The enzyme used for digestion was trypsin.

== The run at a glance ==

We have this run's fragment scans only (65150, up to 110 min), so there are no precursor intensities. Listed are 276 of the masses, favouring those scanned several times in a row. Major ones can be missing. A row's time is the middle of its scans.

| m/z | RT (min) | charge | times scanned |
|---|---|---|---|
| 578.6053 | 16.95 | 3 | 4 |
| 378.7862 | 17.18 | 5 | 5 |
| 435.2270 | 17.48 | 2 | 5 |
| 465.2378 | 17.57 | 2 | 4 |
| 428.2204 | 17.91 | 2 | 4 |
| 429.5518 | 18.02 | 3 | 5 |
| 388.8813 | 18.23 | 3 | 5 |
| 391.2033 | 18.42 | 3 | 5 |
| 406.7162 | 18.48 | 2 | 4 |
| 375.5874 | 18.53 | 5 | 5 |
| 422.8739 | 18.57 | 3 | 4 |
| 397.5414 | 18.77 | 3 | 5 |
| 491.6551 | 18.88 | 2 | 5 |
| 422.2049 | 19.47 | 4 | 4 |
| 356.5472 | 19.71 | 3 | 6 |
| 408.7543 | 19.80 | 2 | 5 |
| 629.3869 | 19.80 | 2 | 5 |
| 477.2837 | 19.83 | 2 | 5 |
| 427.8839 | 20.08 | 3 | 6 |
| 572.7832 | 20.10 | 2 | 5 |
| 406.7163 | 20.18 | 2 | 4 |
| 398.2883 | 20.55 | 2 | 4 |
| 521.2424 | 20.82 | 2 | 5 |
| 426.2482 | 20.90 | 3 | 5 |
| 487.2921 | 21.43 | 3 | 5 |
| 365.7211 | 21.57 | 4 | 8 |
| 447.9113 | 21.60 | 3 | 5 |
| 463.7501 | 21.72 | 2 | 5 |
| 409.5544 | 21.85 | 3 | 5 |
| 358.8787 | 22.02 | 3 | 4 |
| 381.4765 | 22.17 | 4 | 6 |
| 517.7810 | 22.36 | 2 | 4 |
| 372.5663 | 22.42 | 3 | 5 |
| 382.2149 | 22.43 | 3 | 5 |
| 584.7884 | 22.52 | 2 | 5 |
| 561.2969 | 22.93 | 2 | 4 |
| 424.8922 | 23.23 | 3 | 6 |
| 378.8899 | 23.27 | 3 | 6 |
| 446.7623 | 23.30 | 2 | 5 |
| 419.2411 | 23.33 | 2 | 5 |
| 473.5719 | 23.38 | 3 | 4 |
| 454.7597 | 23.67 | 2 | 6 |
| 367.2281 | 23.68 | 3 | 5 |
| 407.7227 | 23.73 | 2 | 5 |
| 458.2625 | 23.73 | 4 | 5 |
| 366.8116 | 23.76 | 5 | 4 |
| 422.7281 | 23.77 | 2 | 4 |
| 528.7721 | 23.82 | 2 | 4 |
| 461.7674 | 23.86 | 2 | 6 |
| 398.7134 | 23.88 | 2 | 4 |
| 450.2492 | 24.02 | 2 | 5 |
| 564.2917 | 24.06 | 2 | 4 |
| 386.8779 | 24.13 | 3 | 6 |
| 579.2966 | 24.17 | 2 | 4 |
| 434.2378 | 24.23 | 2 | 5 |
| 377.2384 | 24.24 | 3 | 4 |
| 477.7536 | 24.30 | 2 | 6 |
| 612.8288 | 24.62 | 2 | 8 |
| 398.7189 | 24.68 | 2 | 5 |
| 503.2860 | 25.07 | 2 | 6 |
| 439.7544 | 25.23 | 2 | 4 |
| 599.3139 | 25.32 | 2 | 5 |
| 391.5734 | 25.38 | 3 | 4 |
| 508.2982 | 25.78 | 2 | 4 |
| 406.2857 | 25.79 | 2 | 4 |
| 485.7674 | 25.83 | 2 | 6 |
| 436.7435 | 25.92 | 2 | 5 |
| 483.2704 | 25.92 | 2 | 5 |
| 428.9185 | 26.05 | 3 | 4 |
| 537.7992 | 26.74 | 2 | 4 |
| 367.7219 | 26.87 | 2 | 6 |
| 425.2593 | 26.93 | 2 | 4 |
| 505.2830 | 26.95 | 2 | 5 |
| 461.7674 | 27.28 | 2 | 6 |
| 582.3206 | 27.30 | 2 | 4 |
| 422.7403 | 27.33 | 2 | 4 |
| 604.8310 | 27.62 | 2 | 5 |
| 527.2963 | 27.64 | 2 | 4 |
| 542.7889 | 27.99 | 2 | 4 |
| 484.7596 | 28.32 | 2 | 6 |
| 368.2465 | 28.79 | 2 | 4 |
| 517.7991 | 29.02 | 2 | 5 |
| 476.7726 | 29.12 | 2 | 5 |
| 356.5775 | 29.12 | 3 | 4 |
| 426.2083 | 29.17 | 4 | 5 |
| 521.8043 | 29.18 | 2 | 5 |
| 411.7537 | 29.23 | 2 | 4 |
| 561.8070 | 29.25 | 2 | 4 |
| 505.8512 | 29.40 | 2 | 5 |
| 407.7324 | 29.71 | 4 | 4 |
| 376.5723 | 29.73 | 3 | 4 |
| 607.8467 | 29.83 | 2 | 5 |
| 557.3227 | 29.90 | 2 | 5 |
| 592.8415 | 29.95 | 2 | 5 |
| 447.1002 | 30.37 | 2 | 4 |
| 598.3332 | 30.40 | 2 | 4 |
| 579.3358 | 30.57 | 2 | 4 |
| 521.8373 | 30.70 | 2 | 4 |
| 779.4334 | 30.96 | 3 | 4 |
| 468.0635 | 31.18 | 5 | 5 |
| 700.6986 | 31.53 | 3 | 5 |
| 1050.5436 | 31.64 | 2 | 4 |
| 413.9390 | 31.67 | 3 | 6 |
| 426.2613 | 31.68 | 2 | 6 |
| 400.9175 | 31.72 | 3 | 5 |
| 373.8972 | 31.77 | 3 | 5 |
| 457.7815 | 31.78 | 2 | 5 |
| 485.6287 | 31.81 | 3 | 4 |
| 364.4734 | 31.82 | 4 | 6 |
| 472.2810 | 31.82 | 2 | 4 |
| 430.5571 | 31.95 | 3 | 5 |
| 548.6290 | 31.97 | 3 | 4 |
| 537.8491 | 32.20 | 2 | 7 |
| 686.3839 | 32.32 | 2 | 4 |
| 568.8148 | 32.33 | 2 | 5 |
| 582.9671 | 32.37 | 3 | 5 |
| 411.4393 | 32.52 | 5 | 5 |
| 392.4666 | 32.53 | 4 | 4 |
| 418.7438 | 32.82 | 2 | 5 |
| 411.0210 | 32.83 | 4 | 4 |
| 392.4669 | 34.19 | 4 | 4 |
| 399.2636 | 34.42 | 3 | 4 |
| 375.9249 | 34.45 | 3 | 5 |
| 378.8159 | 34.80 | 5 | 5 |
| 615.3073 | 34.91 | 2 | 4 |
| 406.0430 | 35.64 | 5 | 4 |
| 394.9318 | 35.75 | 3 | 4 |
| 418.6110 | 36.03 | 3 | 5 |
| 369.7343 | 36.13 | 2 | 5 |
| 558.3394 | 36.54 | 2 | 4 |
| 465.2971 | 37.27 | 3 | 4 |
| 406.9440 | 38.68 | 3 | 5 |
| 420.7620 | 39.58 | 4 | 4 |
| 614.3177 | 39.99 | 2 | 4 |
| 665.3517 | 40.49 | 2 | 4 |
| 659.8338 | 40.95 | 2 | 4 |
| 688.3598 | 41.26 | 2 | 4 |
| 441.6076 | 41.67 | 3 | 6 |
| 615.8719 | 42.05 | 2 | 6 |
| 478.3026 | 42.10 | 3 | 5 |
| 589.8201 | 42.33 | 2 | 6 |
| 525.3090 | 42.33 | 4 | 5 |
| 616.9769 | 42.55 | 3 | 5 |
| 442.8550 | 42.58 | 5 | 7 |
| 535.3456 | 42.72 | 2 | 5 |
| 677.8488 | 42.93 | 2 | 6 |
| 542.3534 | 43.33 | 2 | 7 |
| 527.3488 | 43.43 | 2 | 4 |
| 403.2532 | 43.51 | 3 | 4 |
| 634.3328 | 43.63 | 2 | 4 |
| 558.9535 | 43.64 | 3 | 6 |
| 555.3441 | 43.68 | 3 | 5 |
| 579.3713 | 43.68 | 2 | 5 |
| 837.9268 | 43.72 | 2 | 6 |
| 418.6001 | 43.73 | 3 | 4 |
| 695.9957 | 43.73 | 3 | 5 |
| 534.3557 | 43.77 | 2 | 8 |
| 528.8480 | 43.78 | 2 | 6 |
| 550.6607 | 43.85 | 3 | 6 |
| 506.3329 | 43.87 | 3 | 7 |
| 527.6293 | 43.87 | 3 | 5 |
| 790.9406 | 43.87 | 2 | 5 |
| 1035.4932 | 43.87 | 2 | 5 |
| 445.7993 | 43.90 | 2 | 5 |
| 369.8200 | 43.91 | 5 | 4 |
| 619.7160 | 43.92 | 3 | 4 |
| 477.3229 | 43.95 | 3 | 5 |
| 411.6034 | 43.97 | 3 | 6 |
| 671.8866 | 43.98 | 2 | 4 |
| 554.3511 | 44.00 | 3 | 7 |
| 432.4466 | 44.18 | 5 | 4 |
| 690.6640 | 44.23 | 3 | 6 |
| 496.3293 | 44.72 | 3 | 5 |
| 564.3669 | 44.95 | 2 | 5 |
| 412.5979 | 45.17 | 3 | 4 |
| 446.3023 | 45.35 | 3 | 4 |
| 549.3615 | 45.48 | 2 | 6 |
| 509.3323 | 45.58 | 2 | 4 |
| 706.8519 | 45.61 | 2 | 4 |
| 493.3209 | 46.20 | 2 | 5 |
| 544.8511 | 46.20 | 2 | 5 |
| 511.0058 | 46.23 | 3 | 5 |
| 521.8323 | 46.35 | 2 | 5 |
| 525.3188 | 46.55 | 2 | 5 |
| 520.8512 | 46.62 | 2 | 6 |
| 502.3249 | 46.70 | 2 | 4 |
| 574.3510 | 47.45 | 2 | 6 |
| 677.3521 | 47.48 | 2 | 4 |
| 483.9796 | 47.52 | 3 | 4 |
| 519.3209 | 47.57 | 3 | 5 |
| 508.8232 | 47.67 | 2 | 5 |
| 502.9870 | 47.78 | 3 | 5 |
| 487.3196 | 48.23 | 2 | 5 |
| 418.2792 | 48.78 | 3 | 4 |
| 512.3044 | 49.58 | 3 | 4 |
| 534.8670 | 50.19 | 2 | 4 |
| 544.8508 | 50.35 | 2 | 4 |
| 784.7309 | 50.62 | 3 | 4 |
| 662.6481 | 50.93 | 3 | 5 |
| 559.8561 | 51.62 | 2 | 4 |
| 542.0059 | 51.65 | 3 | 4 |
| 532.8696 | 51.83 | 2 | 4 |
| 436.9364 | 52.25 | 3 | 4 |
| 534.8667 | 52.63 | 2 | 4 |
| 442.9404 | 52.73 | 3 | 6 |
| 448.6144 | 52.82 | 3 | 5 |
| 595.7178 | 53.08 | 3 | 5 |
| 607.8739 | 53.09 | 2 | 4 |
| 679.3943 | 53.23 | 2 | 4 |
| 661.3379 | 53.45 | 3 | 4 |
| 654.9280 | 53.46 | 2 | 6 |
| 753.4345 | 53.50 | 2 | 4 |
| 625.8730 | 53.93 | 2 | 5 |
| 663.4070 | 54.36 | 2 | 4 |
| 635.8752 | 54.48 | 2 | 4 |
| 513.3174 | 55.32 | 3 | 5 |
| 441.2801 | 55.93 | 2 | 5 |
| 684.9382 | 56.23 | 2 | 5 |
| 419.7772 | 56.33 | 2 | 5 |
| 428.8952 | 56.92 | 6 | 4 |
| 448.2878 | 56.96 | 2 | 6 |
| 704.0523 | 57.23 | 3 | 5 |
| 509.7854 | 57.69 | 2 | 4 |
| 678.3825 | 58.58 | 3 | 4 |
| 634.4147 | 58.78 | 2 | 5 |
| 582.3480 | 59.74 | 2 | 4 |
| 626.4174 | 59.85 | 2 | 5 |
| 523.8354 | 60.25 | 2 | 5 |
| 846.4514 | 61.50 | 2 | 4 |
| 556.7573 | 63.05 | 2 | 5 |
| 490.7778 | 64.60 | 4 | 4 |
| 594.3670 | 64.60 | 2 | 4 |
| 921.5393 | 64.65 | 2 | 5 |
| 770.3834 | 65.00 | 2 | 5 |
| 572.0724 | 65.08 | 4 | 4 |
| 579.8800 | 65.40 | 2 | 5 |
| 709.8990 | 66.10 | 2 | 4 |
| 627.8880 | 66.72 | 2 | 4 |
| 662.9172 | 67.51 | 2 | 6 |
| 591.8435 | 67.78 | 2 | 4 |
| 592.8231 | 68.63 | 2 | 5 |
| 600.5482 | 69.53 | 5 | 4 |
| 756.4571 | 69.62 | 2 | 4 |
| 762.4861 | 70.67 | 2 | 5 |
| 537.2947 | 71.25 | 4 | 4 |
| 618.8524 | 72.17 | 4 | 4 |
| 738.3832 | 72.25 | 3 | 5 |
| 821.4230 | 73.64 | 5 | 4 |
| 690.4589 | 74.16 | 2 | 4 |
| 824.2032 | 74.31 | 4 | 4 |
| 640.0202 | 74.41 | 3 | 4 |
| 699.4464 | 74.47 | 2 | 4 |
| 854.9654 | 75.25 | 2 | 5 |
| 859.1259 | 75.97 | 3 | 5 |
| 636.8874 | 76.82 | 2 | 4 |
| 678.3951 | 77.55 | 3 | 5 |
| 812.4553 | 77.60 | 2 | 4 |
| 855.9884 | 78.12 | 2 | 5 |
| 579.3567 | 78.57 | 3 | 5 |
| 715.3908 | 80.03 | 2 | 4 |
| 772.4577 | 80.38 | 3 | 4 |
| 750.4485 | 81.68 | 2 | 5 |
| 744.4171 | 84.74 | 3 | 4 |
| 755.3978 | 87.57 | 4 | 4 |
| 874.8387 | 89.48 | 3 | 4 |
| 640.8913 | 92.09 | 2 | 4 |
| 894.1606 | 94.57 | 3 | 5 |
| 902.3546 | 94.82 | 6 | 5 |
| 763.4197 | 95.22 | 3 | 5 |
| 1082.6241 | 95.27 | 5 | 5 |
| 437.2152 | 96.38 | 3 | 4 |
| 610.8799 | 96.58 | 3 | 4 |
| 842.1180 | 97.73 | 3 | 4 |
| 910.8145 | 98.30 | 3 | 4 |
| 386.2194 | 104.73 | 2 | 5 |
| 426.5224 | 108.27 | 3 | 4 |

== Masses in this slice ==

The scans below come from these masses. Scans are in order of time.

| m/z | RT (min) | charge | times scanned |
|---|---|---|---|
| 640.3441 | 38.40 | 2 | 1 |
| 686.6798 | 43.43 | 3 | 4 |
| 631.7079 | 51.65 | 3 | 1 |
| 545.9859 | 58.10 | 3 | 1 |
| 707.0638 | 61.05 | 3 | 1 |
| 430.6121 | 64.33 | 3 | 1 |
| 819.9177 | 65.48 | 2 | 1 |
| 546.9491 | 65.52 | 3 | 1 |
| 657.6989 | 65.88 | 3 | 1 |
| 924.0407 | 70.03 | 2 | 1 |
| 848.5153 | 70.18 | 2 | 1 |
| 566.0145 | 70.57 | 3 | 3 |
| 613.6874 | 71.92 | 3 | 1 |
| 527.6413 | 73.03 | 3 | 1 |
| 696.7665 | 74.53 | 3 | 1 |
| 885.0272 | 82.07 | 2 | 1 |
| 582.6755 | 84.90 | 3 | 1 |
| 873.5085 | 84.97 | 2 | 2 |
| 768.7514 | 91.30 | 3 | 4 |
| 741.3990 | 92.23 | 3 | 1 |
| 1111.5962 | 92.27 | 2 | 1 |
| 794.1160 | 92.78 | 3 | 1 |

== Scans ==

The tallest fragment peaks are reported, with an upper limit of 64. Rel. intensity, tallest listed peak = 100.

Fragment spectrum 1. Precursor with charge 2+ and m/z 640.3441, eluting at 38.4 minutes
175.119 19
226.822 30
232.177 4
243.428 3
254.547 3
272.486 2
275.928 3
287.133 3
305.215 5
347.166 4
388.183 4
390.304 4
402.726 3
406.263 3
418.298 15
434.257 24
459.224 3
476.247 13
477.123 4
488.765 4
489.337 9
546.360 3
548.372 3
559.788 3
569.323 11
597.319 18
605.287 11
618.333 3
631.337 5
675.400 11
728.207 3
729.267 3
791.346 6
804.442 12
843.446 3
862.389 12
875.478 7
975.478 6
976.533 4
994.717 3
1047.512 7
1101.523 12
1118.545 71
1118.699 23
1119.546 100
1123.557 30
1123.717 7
Possible sequences:
1) [+304.2071]-LAGEQ[+0.9840]ATER, firm
Fragment matches: 175.119 y1+, 418.298 b1+, 476.247 y4+, 804.442 b5+, 862.389 y8+, 605.287 y5+, 675.400 b4+, 489.337 b2+, 875.478 b6+, 791.346 y7+, 631.337 p-H2O++, 305.215 cleaved tag, 388.183 y3-NH3+, 976.533 b7+, 390.304 a1+, 546.360 b3+, 459.224 y4-NH3+, 287.133 y2-NH3+

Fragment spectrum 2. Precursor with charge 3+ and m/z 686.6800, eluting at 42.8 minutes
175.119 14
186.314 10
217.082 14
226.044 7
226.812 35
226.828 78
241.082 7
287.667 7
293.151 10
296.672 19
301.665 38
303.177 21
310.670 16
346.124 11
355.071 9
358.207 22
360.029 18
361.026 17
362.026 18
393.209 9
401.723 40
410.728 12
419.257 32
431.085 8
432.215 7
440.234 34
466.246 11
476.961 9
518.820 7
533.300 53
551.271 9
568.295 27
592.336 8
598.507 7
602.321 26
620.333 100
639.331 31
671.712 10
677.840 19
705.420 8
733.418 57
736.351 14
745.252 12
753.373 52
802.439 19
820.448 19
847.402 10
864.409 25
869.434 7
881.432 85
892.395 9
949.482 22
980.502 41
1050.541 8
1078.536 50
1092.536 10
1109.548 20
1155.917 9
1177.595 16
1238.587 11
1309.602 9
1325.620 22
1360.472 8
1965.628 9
Possible sequences:
1) [+304.2071]-NNSLSQ[+0.9840]EVQNAQHQR, firm
Fragment matches: 620.333 b3+, 881.432 y7+, 733.418 b4+, 533.300 b2+, 753.373 y6+, 1078.536 b7+, 980.502 y8+, 440.234 y3+, 419.257 b1+, 639.331 y5+, 568.295 y4+, 602.321 b3-H2O+, 864.409 y7-NH3+, 949.482 b6+, 1325.620 y11+, 303.177 y2+, 1109.548 y9+, 802.439 b5-H2O+, 820.448 b5+, 1177.595 b8+, 175.119 y1+, 736.351 y6-NH3+, 217.082 internal SQ[+0.9840], 1238.587 y10+, 346.124 internal SQ[+0.9840]E, 551.271 y4-NH3+, 1050.541 a7+, 705.420 a4+, 592.336 a3+, 869.434 b13-H2O++

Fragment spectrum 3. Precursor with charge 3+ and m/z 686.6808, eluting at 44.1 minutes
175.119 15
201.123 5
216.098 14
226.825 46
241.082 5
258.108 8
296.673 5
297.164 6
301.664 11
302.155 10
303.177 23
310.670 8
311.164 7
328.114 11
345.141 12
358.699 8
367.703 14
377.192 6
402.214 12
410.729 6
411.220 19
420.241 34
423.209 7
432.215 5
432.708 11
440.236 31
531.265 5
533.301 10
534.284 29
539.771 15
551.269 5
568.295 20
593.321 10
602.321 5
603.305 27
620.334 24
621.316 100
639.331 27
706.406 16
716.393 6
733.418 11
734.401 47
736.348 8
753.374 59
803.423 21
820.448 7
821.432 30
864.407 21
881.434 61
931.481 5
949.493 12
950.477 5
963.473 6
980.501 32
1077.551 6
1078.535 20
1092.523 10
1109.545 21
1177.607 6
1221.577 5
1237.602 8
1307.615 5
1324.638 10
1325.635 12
Same precursor as scan 2. A modification may sit on another residue here, which would move the fragments between the two sites. Shared peaks include scan 2's y2+, y3+, y4+, y5+, y6+, y7+, y8+ and y9+.
Possible sequences:
1) [+304.2071]-N[+0.9840]NSLSQEVQNAQHQR, firm
Fragment matches: 621.316 b3+, 881.434 y7+, 753.374 y6+, 734.401 b4+, 420.241 b1+, 980.501 y8+, 440.236 y3+, 821.432 b5+, 534.284 b2+, 603.305 b3-H2O+, 639.331 y5+, 303.177 y2+, 864.407 y7-NH3+, 803.423 b5-H2O+, 1109.545 y9+, 568.295 y4+, 1078.535 b7+, 706.406 a4+, 175.119 y1+, 216.098 internal SQ, 1325.635 y11+ isotope, 949.493 b6+, 345.141 internal SQE, 432.708 y7-NH3++, 1092.523 y9-NH3+, 1324.638 y11+, 593.321 a3+, 736.348 y6-NH3+, 258.108 internal QE, 1237.602 y10+, 423.209 y3-NH3+, 716.393 b4-H2O+, 1177.607 b8+, 377.192 y6++, 963.473 y8-NH3+, 1307.615 y11-NH3+, 551.269 y4-NH3+, 201.123 internal SL, 931.481 b6-H2O+

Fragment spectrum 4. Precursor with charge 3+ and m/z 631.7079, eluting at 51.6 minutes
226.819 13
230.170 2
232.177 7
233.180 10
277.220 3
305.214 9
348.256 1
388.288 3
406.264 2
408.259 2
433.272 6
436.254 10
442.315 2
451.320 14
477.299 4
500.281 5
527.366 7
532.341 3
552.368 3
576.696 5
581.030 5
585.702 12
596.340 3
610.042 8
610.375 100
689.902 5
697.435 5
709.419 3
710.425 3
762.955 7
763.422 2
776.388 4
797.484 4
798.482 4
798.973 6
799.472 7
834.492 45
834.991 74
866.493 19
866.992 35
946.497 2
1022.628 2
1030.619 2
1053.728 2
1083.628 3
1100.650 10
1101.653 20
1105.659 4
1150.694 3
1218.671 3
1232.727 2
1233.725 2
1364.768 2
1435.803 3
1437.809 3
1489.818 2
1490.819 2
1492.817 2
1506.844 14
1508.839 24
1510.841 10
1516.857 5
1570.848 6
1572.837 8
Possible sequences:
1) [+304.2071]-MM[+15.9949]GAEGLK[+304.2071]K[+304.2071], good
Fragment matches: 610.375 p-CH4SO+++, 451.320 y1+, 436.254 b1+, 305.214 cleaved tag, 527.366 y4++, 776.388 b5-CH4SO+, 1053.728 y4+, 946.497 b7-CH4SO+, 408.259 a1+, 442.315 y2++

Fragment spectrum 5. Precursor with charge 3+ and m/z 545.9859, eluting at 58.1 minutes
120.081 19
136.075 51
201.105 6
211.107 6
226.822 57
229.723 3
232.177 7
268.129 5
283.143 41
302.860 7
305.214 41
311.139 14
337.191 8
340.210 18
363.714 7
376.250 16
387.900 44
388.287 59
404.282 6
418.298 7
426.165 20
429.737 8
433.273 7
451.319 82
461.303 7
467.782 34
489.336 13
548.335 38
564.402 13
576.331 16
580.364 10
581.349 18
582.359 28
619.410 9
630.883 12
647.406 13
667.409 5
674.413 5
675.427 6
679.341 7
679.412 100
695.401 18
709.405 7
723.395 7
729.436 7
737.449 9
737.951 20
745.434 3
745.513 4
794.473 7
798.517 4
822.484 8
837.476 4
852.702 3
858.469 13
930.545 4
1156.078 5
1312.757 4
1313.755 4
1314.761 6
Possible sequences:
1) YFDK[+304.2071]VPMK[+304.2071], firm
Fragment matches: 679.412 y3+, 451.319 y1+, 136.075 imm(Y), 283.143 a2+, 305.214 cleaved tag, 582.359 y2+, 426.165 b3+, 120.081 imm(F), 340.210 y3++, 695.401 internal FDK[+304.2071], 311.139 b2+, 858.469 b4+, 647.406 internal DK[+304.2071]V, 429.737 b4++, 794.473 internal FDK[+304.2071]V

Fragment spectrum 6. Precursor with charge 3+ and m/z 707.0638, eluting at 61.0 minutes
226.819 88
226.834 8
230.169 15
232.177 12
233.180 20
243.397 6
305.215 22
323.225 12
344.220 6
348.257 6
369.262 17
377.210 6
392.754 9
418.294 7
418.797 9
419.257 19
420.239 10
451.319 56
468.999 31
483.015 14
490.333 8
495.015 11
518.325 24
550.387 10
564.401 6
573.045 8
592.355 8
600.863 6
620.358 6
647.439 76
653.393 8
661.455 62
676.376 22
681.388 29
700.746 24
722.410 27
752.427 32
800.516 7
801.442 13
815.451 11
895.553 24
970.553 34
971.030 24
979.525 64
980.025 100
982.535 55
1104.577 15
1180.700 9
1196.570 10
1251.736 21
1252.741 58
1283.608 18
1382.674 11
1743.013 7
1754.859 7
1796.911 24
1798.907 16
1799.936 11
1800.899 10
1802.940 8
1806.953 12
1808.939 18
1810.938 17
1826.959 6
Possible sequences:
1) [+304.2071]-K[+304.2071]VSNYNEWITTR, good
Fragment matches: 722.410 b7++, 676.376 y5+, 305.215 cleaved tag, 1283.608 y10+, 369.262 b1++, 815.451 b8++, 1382.674 y11+, 1196.570 y9+, 418.797 b2++, 592.355 b5-NH3++, 600.863 b5++, 377.210 y3+
Looks chimeric with: [+304.2071]-NVYAPLK[+304.2071], 2+, precursor 706.94. Ions: 451.319 y1+, 518.325 b2+, 564.401 y2+, 661.455 y3+, 681.388 b3+, 752.427 b4+, 895.553 y5+

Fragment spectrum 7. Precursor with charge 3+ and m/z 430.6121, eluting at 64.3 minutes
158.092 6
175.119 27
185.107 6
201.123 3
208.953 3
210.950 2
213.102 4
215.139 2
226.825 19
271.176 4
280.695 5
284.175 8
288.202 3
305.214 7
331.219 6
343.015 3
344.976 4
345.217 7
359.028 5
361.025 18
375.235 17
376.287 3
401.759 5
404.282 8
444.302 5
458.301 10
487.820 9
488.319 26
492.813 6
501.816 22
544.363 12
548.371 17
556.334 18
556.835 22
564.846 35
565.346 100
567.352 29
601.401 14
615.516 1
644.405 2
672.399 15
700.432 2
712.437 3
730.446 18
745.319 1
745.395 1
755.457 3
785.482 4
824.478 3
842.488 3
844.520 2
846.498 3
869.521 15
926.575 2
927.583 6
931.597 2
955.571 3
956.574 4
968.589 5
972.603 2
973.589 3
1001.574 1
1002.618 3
Possible sequences:
1) [+304.2071]-VREILSLR, firm
Fragment matches: 175.119 y1+, 488.319 y4+, 501.816 b6++, 730.446 y6+, 375.235 y3+, 869.521 y7-NH3+, 672.399 b3-NH3+, 601.401 y5+, 458.301 b5++, 404.282 b1+, 305.214 cleaved tag, 345.217 b3++, 158.092 y1-NH3+, 492.813 b6-H2O++, 280.695 b2++, 401.759 b4++, 785.482 b4-NH3+, 271.176 y2-NH3+, 288.202 y2+, 376.287 a1+, 712.437 y6-H2O+, 1002.618 b6+

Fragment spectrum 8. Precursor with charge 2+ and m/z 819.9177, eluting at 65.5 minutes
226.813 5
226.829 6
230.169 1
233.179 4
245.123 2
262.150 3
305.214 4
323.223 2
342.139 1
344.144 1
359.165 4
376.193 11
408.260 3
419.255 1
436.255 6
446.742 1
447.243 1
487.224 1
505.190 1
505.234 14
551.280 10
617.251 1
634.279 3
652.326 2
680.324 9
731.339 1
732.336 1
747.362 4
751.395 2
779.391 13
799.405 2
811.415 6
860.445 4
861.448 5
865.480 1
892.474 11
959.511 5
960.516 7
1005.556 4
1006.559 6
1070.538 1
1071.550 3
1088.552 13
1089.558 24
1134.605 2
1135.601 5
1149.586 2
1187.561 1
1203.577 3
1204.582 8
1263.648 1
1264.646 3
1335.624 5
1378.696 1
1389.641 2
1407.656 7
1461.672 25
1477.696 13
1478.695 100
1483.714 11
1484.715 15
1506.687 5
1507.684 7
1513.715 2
Possible sequences:
1) [+304.2071]-MDEVLLEENSR, firm
Fragment matches: 505.234 y4+, 779.391 b4+, 1088.552 y9+, 376.193 y3+, 892.474 b5+, 551.280 b2+, 680.324 b3+, 960.516 y8+ isotope, 811.415 p-NH3++, 436.255 b1+, 959.511 y8+, 747.362 y6+, 359.165 y3-NH3+, 860.445 y7+, 1005.556 b6+, 305.214 cleaved tag, 1203.577 y10+, 408.260 a1+, 634.279 y5+, 262.150 y2+, 1134.605 b7+, 751.395 a4+, 245.123 y2-NH3+, 652.326 a3+, 1070.538 y9-H2O+, 344.144 internal DEV, 487.224 y4-H2O+, 617.251 y5-NH3+, 1263.648 b8+

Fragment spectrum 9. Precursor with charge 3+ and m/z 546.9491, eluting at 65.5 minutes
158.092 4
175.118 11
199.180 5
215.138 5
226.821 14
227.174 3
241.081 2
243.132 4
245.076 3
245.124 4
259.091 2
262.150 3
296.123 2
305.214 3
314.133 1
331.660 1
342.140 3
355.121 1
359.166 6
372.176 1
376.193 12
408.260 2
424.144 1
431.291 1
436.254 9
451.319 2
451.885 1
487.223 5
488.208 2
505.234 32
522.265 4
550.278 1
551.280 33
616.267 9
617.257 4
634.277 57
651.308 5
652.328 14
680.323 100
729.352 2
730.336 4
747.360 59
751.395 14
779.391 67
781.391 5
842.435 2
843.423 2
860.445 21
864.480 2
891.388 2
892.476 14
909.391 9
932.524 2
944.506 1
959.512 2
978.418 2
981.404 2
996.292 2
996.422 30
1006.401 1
Same neutral mass as scan 8, in a different charge state and at about the same time. Shared peaks include scan 8's b5+, y2+, y3+, y4+, y5+, y6+, y7+ and y8+.
Possible sequences:
1) [+304.2071]-MDEVLLEENSR, firm
Fragment matches: 680.323 b3+, 779.391 b4+, 747.360 y6+, 634.277 y5+, 551.280 b2+, 505.234 y4+, 860.445 y7+, 892.476 b5+, 751.395 a4+, 652.328 a3+, 376.193 y3+, 175.118 y1+, 616.267 y5-H2O+, 436.254 b1+, 359.166 y3-NH3+, 199.180 internal LL-CO, 215.138 internal LE-CO, 487.223 y4-H2O+, 245.124 y2-NH3+, 730.336 y6-NH3+, 243.132 internal LE, 158.092 y1-NH3+, 262.150 y2+, 305.214 cleaved tag, 227.174 internal LL, 245.076 internal DE, 259.091 internal EE, 729.352 y6-H2O+, 488.208 y4-NH3+, 241.081 internal EE-H2O, 864.480 a5+, 843.423 y7-NH3+, 842.435 y7-H2O+, 408.260 a1+, 959.512 y8+, 372.176 internal LEE

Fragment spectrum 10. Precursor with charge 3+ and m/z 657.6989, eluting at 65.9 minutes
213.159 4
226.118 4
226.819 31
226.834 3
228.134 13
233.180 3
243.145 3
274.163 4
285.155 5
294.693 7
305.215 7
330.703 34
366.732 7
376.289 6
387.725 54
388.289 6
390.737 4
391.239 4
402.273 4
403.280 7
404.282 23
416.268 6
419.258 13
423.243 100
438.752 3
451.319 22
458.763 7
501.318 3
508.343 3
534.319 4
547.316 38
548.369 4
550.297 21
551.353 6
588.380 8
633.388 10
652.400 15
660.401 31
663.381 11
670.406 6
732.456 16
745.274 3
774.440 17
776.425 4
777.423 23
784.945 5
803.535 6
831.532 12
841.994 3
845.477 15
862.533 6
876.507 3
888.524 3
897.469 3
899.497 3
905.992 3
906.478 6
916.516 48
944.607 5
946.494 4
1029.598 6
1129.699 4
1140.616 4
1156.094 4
Possible sequences:
1) [+304.2071]-VFTPIYDENHK[+304.2071], good
Fragment matches: 404.282 b1+, 451.319 y1+, 652.400 b3+, 588.380 y2+, 305.215 cleaved tag, 294.693 y2++, 862.533 b5+, 551.353 b2+, 376.289 a1+, 946.494 y5+, 1140.616 b7+

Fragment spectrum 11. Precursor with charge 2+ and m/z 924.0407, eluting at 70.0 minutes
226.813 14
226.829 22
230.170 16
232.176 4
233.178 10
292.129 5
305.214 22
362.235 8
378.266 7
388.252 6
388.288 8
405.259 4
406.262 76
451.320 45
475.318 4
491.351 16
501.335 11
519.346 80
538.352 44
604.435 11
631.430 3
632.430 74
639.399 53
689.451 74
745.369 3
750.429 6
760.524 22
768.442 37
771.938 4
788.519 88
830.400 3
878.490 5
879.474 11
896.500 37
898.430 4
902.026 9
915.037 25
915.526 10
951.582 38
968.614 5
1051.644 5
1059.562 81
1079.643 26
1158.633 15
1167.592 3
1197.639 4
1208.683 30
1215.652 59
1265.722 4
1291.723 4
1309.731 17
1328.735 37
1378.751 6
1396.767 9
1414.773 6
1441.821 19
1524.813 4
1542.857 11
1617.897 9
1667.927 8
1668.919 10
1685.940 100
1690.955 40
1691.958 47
Possible sequences:
1) [+304.2071]-TILGVYQETSK[+304.2071], firm
Fragment matches: 788.519 b5+, 1059.562 y6+, 519.346 b2+, 406.262 b1+, 689.451 b4+, 632.430 b3+, 1215.652 y8+, 639.399 y3+, 451.320 y1+, 538.352 y2+, 951.582 b6+, 896.500 y5+, 768.442 y4+, 1328.735 y9+, 1208.683 b8+, 1079.643 b7+, 915.037 p-H2O++, 760.524 a5+, 305.214 cleaved tag, 1441.821 y10+, 1309.731 b9+, 491.351 a2+, 1158.633 y7+, 501.335 b2-H2O+, 604.435 a3+, 879.474 y5-NH3+, 915.526 p-NH3++, 1396.767 b10+, 378.266 a1+, 750.429 y4-H2O+, 1378.751 b10-H2O+, 878.490 y5-H2O+, 292.129 internal YQ, 1051.644 a7+, 1197.639 y8-H2O+, 1291.723 b9-H2O+

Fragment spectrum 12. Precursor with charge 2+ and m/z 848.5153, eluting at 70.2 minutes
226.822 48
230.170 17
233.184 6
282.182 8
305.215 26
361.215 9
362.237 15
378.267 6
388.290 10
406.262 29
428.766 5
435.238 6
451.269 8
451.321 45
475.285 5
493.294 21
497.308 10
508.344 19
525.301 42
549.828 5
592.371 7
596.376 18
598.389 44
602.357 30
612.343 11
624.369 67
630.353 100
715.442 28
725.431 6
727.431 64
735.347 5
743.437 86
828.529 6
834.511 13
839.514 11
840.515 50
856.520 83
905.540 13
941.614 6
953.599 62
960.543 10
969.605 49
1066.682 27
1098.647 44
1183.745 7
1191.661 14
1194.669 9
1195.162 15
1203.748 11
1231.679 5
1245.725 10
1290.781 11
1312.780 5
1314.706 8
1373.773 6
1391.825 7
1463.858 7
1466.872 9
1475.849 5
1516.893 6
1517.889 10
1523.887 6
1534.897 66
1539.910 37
Possible sequences:
1) [+304.2071]-TSHILIEFK[+304.2071], firm
Fragment matches: 630.353 b3+, 743.437 b4+, 856.520 b5+, 727.431 y3+, 953.599 y5+, 840.515 y4+, 969.605 b6+, 451.321 y1+, 598.389 y2+, 1098.647 b7+, 602.357 a3+, 406.262 b1+, 715.442 a4+, 1066.682 y6+, 305.215 cleaved tag, 493.294 b2+, 612.343 b3-H2O+, 1203.748 y7+, 839.514 p-H2O++, 1290.781 y8+, 1245.725 b8+, 451.269 internal SHIL, 941.614 a6+, 378.267 a1+, 828.529 a5+, 725.431 b4-H2O+, 475.285 b2-H2O+, 428.766 b5++, 549.828 b7++

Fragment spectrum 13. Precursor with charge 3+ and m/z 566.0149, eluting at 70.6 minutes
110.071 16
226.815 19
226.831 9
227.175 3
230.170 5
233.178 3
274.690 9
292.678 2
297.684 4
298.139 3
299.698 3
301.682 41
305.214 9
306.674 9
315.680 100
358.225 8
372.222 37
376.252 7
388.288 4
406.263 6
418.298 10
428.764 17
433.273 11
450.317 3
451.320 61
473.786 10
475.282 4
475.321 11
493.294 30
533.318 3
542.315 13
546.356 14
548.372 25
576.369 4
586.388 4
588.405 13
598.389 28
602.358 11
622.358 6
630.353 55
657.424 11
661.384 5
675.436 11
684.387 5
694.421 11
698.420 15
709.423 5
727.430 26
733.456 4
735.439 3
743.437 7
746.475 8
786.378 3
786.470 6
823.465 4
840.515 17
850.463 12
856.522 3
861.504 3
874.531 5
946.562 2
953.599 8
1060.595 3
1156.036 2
Same neutral mass as scan 12, in a different charge state and at about the same time. The peaks in common include that scan's b4+, b5+, b5++, y1+, y2+, y3+, y4+ and y5+.
Possible sequences:
1) [+304.2071]-TSHILIEFK[+304.2071], firm
Fragment matches: 315.680 b3++, 451.320 y1+, 630.353 b3+, 372.222 b4++, 493.294 b2+, 598.389 y2+, 727.430 y3+, 428.764 b5++, 840.515 y4+, 110.071 imm(H), 602.358 a3+, 306.674 b3-H2O++, 305.214 cleaved tag, 953.599 y5+, 743.437 b4+, 406.263 b1+, 709.423 y3-H2O+, 475.282 b2-H2O+, 227.175 internal IL, 856.522 b5+, 299.698 y2++
Looks chimeric with: [+304.2071]-LGLSAQEGWK[+304.2071], 3+, precursor 566.34. Ions: 475.321 b2+, 588.405 b3+, 675.436 b4+, 694.421 y3+, 746.475 b5+, 823.465 y4+, 874.531 b6+, 1060.595 b8+

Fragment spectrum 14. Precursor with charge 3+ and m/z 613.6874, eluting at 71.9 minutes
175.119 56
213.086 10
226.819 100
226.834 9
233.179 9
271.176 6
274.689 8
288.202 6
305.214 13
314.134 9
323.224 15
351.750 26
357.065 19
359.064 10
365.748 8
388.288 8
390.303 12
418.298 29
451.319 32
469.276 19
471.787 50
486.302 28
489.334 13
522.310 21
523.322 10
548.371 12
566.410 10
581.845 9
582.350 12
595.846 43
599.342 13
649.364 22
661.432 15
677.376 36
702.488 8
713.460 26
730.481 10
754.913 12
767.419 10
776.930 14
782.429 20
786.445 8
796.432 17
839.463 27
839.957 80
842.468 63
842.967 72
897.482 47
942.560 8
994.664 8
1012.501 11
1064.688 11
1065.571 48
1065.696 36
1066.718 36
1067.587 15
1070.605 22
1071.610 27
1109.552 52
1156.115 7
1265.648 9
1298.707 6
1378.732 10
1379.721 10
Possible sequences:
1) [+304.2071]-RLGVPDTFYPTLR, firm
Fragment matches: 175.119 y1+, 1109.552 y9+, 471.787 b6++, 897.482 y7+, 595.846 b8++, 677.376 b9++, 486.302 y4+, 713.460 b4-NH3+, 649.364 y5+, 522.310 b7++, 469.276 y4-NH3+, 796.432 y6+, 305.214 cleaved tag, 1012.501 y8+, 730.481 b4+, 767.419 b11-H2O++, 1378.732 y12+, 1265.648 y11+, 314.134 internal PDT, 702.488 a4+, 942.560 b6+, 365.748 b4++, 271.176 y2-NH3+, 288.202 y2+

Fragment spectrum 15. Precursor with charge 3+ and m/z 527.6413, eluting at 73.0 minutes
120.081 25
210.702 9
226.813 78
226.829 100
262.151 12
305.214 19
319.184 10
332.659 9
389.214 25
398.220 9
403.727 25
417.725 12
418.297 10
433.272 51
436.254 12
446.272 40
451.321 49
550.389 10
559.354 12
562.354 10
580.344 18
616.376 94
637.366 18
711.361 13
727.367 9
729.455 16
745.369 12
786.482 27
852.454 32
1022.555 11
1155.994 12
Possible sequences:
1) [+304.2071]-QFGGTGLGLALSR, firm
Fragment matches: 616.376 y6+, 433.272 b1+, 446.272 y4+, 852.454 b6+, 786.482 y8+, 120.081 imm(F), 305.214 cleaved tag, 637.366 b3+, 580.344 b2+, 729.455 y7+, 262.151 y2+, 559.354 y5+, 1022.555 b8+

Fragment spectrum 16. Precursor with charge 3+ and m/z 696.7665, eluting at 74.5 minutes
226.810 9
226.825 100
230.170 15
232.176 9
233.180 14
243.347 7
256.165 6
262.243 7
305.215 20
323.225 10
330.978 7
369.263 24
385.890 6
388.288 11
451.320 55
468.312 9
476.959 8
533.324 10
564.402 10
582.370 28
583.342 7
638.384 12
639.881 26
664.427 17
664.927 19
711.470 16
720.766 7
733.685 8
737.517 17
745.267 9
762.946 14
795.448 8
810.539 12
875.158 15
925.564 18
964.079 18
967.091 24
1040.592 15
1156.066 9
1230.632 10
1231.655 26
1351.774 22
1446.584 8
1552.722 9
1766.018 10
Possible sequences:
1) [+304.2071]-K[+304.2071]PTLN[+0.9840]DVFLK[+304.2071], firm
Fragment matches: 451.320 y1+, 582.370 b5++, 639.881 b6++, 369.263 b1++, 1351.774 y9+, 305.215 cleaved tag, 925.564 y5+, 737.517 b1+, 711.470 y3+, 1040.592 y6+, 762.946 b8++, 810.539 y4+, 564.402 y2+, 468.312 b3++

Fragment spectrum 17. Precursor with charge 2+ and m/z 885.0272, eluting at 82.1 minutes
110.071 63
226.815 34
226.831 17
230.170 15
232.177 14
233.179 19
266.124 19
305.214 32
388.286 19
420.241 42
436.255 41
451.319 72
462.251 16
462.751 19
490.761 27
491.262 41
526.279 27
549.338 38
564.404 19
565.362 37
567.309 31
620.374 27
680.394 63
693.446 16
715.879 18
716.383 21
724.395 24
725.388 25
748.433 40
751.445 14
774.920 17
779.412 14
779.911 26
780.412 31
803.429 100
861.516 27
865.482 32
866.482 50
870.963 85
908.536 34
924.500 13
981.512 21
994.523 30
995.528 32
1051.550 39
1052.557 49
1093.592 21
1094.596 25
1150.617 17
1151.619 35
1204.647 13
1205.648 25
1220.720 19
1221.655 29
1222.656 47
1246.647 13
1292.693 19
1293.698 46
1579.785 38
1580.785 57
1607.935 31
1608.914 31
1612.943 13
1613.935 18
Possible sequences:
1) [+304.2071]-MIAQISQELK[+304.2071], firm
Fragment matches: 451.319 y1+, 436.255 b1+, 748.433 b4+, 549.338 b2+, 908.536 y5+, 305.214 cleaved tag, 620.374 b3+, 861.516 b5+, 1205.648 b8+, 1220.720 y8+, 564.404 y2+, 693.446 y3+
Looks chimeric with: [+304.2071]-DFLWGGAVAAHQVEGGWNK[+304.2071], 3+, precursor 884.14. Ions: 565.362 y2+, 567.309 b2+, 680.394 b3+, 751.445 y3+, 865.482 y5+, 994.523 y6+, 1051.550 b7+, 1093.592 y7+, 1150.617 b8+, 1221.655 b9+, 1292.693 b10+

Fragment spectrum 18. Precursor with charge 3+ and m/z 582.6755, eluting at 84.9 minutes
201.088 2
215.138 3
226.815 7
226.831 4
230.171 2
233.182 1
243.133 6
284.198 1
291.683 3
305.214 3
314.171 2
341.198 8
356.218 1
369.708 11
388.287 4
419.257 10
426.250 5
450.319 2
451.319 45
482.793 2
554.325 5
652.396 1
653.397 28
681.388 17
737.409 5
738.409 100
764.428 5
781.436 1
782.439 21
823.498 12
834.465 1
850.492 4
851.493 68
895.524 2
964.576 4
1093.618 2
Possible sequences:
1) [+304.2071]-NYVGLIEAMK[+304.2071], firm
Fragment matches: 738.409 b4+, 851.493 b5+, 451.319 y1+, 653.397 y3+, 782.439 y4+, 681.388 b3+, 823.498 a5+, 419.257 b1+, 243.133 internal IE, 554.325 a2+, 764.428 y4-H2O+, 964.576 b6+, 291.683 y2++, 305.214 cleaved tag, 215.138 internal IE-CO, 1093.618 b7+, 895.524 y5+, 314.171 internal IEA, 201.088 internal EA, 284.198 internal GLI, 356.218 internal LIE, 834.465 b5-NH3+

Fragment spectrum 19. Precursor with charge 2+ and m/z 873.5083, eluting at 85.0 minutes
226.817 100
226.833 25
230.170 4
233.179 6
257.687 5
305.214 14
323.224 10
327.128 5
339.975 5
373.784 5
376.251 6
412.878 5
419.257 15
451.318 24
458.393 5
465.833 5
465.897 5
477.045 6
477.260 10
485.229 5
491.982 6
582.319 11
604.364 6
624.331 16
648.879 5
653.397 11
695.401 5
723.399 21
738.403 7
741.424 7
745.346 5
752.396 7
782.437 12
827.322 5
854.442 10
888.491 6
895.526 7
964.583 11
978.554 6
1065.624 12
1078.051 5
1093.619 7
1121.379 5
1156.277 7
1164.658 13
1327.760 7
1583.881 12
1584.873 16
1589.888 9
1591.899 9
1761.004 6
The same neutral mass as scan 18, in a different charge state and at about the same time. The peaks in common include scan 18's b1+, b4+, b6+, b7+, y1+, y3+, y4+ and y5+.
Possible sequences:
1) [+304.2071]-NYVGLIEAMK[+304.2071], firm
Fragment matches: 451.318 y1+, 419.257 b1+, 305.214 cleaved tag, 1164.658 b8+, 782.437 y4+, 1065.624 y7+, 653.397 y3+, 964.583 b6+, 582.319 b2+, 895.526 y5+, 738.403 b4+, 1093.619 b7+, 1327.760 y9+

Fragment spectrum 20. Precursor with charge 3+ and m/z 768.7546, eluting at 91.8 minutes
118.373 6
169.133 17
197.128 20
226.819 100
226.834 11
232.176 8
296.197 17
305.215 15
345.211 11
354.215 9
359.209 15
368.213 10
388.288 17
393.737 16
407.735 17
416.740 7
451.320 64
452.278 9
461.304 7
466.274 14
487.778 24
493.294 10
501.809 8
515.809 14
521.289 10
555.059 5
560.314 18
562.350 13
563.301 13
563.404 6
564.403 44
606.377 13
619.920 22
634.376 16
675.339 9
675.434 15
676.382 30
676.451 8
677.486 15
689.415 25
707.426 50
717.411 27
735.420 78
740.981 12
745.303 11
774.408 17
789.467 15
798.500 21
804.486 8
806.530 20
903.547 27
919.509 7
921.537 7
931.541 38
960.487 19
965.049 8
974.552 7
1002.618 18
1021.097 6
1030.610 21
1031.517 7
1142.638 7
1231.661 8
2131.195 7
Possible sequences:
1) [+304.2071]-EEILNAVSLAWVDGQSLR, good
Fragment matches: 676.382 b3+, 960.487 y8+, 560.314 y5+, 774.408 y7+, 789.467 b4+, 305.215 cleaved tag, 563.301 b2+, 675.339 y6+, 1031.517 y9+, 974.552 b6+, 1142.638 b8-H2O+

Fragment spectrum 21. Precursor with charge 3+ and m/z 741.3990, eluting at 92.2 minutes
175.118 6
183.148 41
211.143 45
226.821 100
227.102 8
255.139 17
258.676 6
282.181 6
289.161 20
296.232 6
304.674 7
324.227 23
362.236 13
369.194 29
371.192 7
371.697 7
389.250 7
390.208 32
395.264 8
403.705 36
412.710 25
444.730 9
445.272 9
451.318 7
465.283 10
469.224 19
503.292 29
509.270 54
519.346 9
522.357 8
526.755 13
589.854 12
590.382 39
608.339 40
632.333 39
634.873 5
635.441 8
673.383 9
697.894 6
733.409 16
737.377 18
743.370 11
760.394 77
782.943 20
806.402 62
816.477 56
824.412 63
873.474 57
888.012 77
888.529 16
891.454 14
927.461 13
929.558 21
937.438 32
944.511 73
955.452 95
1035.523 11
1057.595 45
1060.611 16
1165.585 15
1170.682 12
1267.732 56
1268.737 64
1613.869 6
Possible sequences:
1) [+304.2071]-GM[+15.9949]VESMPLLALQELTGGR, firm
Fragment matches: 955.452 b6+, 760.394 y7+, 944.511 y9+, 1268.737 y12+ isotope, 824.412 b5+, 806.402 b5-H2O+, 873.474 y8+, 1267.732 y12+, 509.270 b2+, 211.143 internal PL, 1057.595 y10+, 183.148 internal PL-CO, 608.339 b3+, 632.333 y6+, 390.208 y4+, 937.438 b6-H2O+, 503.292 y5+, 324.227 internal PLL, 289.161 y3+, 737.377 b4+, 1165.585 b8+, 891.454 b6-CH4SO+, 362.236 b1+, 927.461 a6+, 1170.682 y11+, 743.370 y7-NH3+, 673.383 b4-CH4SO+, 445.272 b2-CH4SO+, 395.264 internal PLLA, 371.697 y7-H2O++, 371.192 internal LQE, 175.118 y1+

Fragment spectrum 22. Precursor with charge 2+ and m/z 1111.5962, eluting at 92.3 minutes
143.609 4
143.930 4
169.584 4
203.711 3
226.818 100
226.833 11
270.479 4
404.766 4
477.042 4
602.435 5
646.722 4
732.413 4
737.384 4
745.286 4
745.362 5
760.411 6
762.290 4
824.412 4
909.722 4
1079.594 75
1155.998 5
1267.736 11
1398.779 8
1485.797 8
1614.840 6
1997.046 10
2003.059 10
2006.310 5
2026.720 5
Same neutral mass as scan 21, at another charge and at about the same time. Recurring here: that scan's b4+, b5+ and y12+.
Possible sequences:
1) [+304.2071]-GM[+15.9949]VESMPLLALQELTGGR, tentative
Fragment matches: 1079.594 p-CH4SO++, 1267.736 y12+, 1398.779 y13+, 1485.797 y14+, 760.411 b5-CH4SO+, 1614.840 y15+, 824.412 b5+, 737.384 b4+

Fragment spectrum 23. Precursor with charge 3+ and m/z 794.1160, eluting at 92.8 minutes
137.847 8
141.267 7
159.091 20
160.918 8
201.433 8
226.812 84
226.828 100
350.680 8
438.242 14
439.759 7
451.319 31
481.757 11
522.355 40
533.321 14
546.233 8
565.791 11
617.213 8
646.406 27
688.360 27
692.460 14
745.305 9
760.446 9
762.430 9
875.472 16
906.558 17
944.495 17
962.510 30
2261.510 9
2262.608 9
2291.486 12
Possible sequences:
1) [+304.2071]-DLINDSWNLVVDGLAK[+304.2071], firm
Fragment matches: 522.355 y2+, 451.319 y1+, 962.510 b6+, 646.406 b3+, 159.091 imm(W), 944.495 b6-H2O+, 906.558 y6+, 875.472 b5+, 692.460 y4+, 533.321 b2+, 760.446 b4+

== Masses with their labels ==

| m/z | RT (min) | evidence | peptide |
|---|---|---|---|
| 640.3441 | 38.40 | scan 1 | [+304.2071]-LAGEQ[+0.9840]ATER |
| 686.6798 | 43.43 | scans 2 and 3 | [+304.2071]-NNSLSQ[+0.9840]EVQNAQHQR |
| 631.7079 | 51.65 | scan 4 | [+304.2071]-MM[+15.9949]GAEGLK[+304.2071]K[+304.2071] |
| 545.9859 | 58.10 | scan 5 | YFDK[+304.2071]VPMK[+304.2071] |
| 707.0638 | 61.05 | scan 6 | [+304.2071]-K[+304.2071]VSNYNEWITTR |
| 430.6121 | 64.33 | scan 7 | [+304.2071]-VREILSLR |
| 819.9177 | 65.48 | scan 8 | [+304.2071]-MDEVLLEENSR |
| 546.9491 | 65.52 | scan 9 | [+304.2071]-MDEVLLEENSR |
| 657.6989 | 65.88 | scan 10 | [+304.2071]-VFTPIYDENHK[+304.2071] |
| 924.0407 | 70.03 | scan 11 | [+304.2071]-TILGVYQETSK[+304.2071] |
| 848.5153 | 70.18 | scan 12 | [+304.2071]-TSHILIEFK[+304.2071] |
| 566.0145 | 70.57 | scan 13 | [+304.2071]-TSHILIEFK[+304.2071] |
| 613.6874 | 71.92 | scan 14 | [+304.2071]-RLGVPDTFYPTLR |
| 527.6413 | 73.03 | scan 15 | [+304.2071]-QFGGTGLGLALSR |
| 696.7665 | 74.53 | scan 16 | [+304.2071]-K[+304.2071]PTLN[+0.9840]DVFLK[+304.2071] |
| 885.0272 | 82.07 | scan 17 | [+304.2071]-MIAQISQELK[+304.2071] |
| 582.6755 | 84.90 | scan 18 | [+304.2071]-NYVGLIEAMK[+304.2071] |
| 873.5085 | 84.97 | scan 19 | [+304.2071]-NYVGLIEAMK[+304.2071] |
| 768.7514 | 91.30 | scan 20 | [+304.2071]-EEILNAVSLAWVDGQSLR |
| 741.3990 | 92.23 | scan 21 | [+304.2071]-GM[+15.9949]VESMPLLALQELTGGR |
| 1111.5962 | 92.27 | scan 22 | [+304.2071]-GM[+15.9949]VESMPLLALQELTGGR (uncertain) |
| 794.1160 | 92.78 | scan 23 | [+304.2071]-DLINDSWNLVVDGLAK[+304.2071] |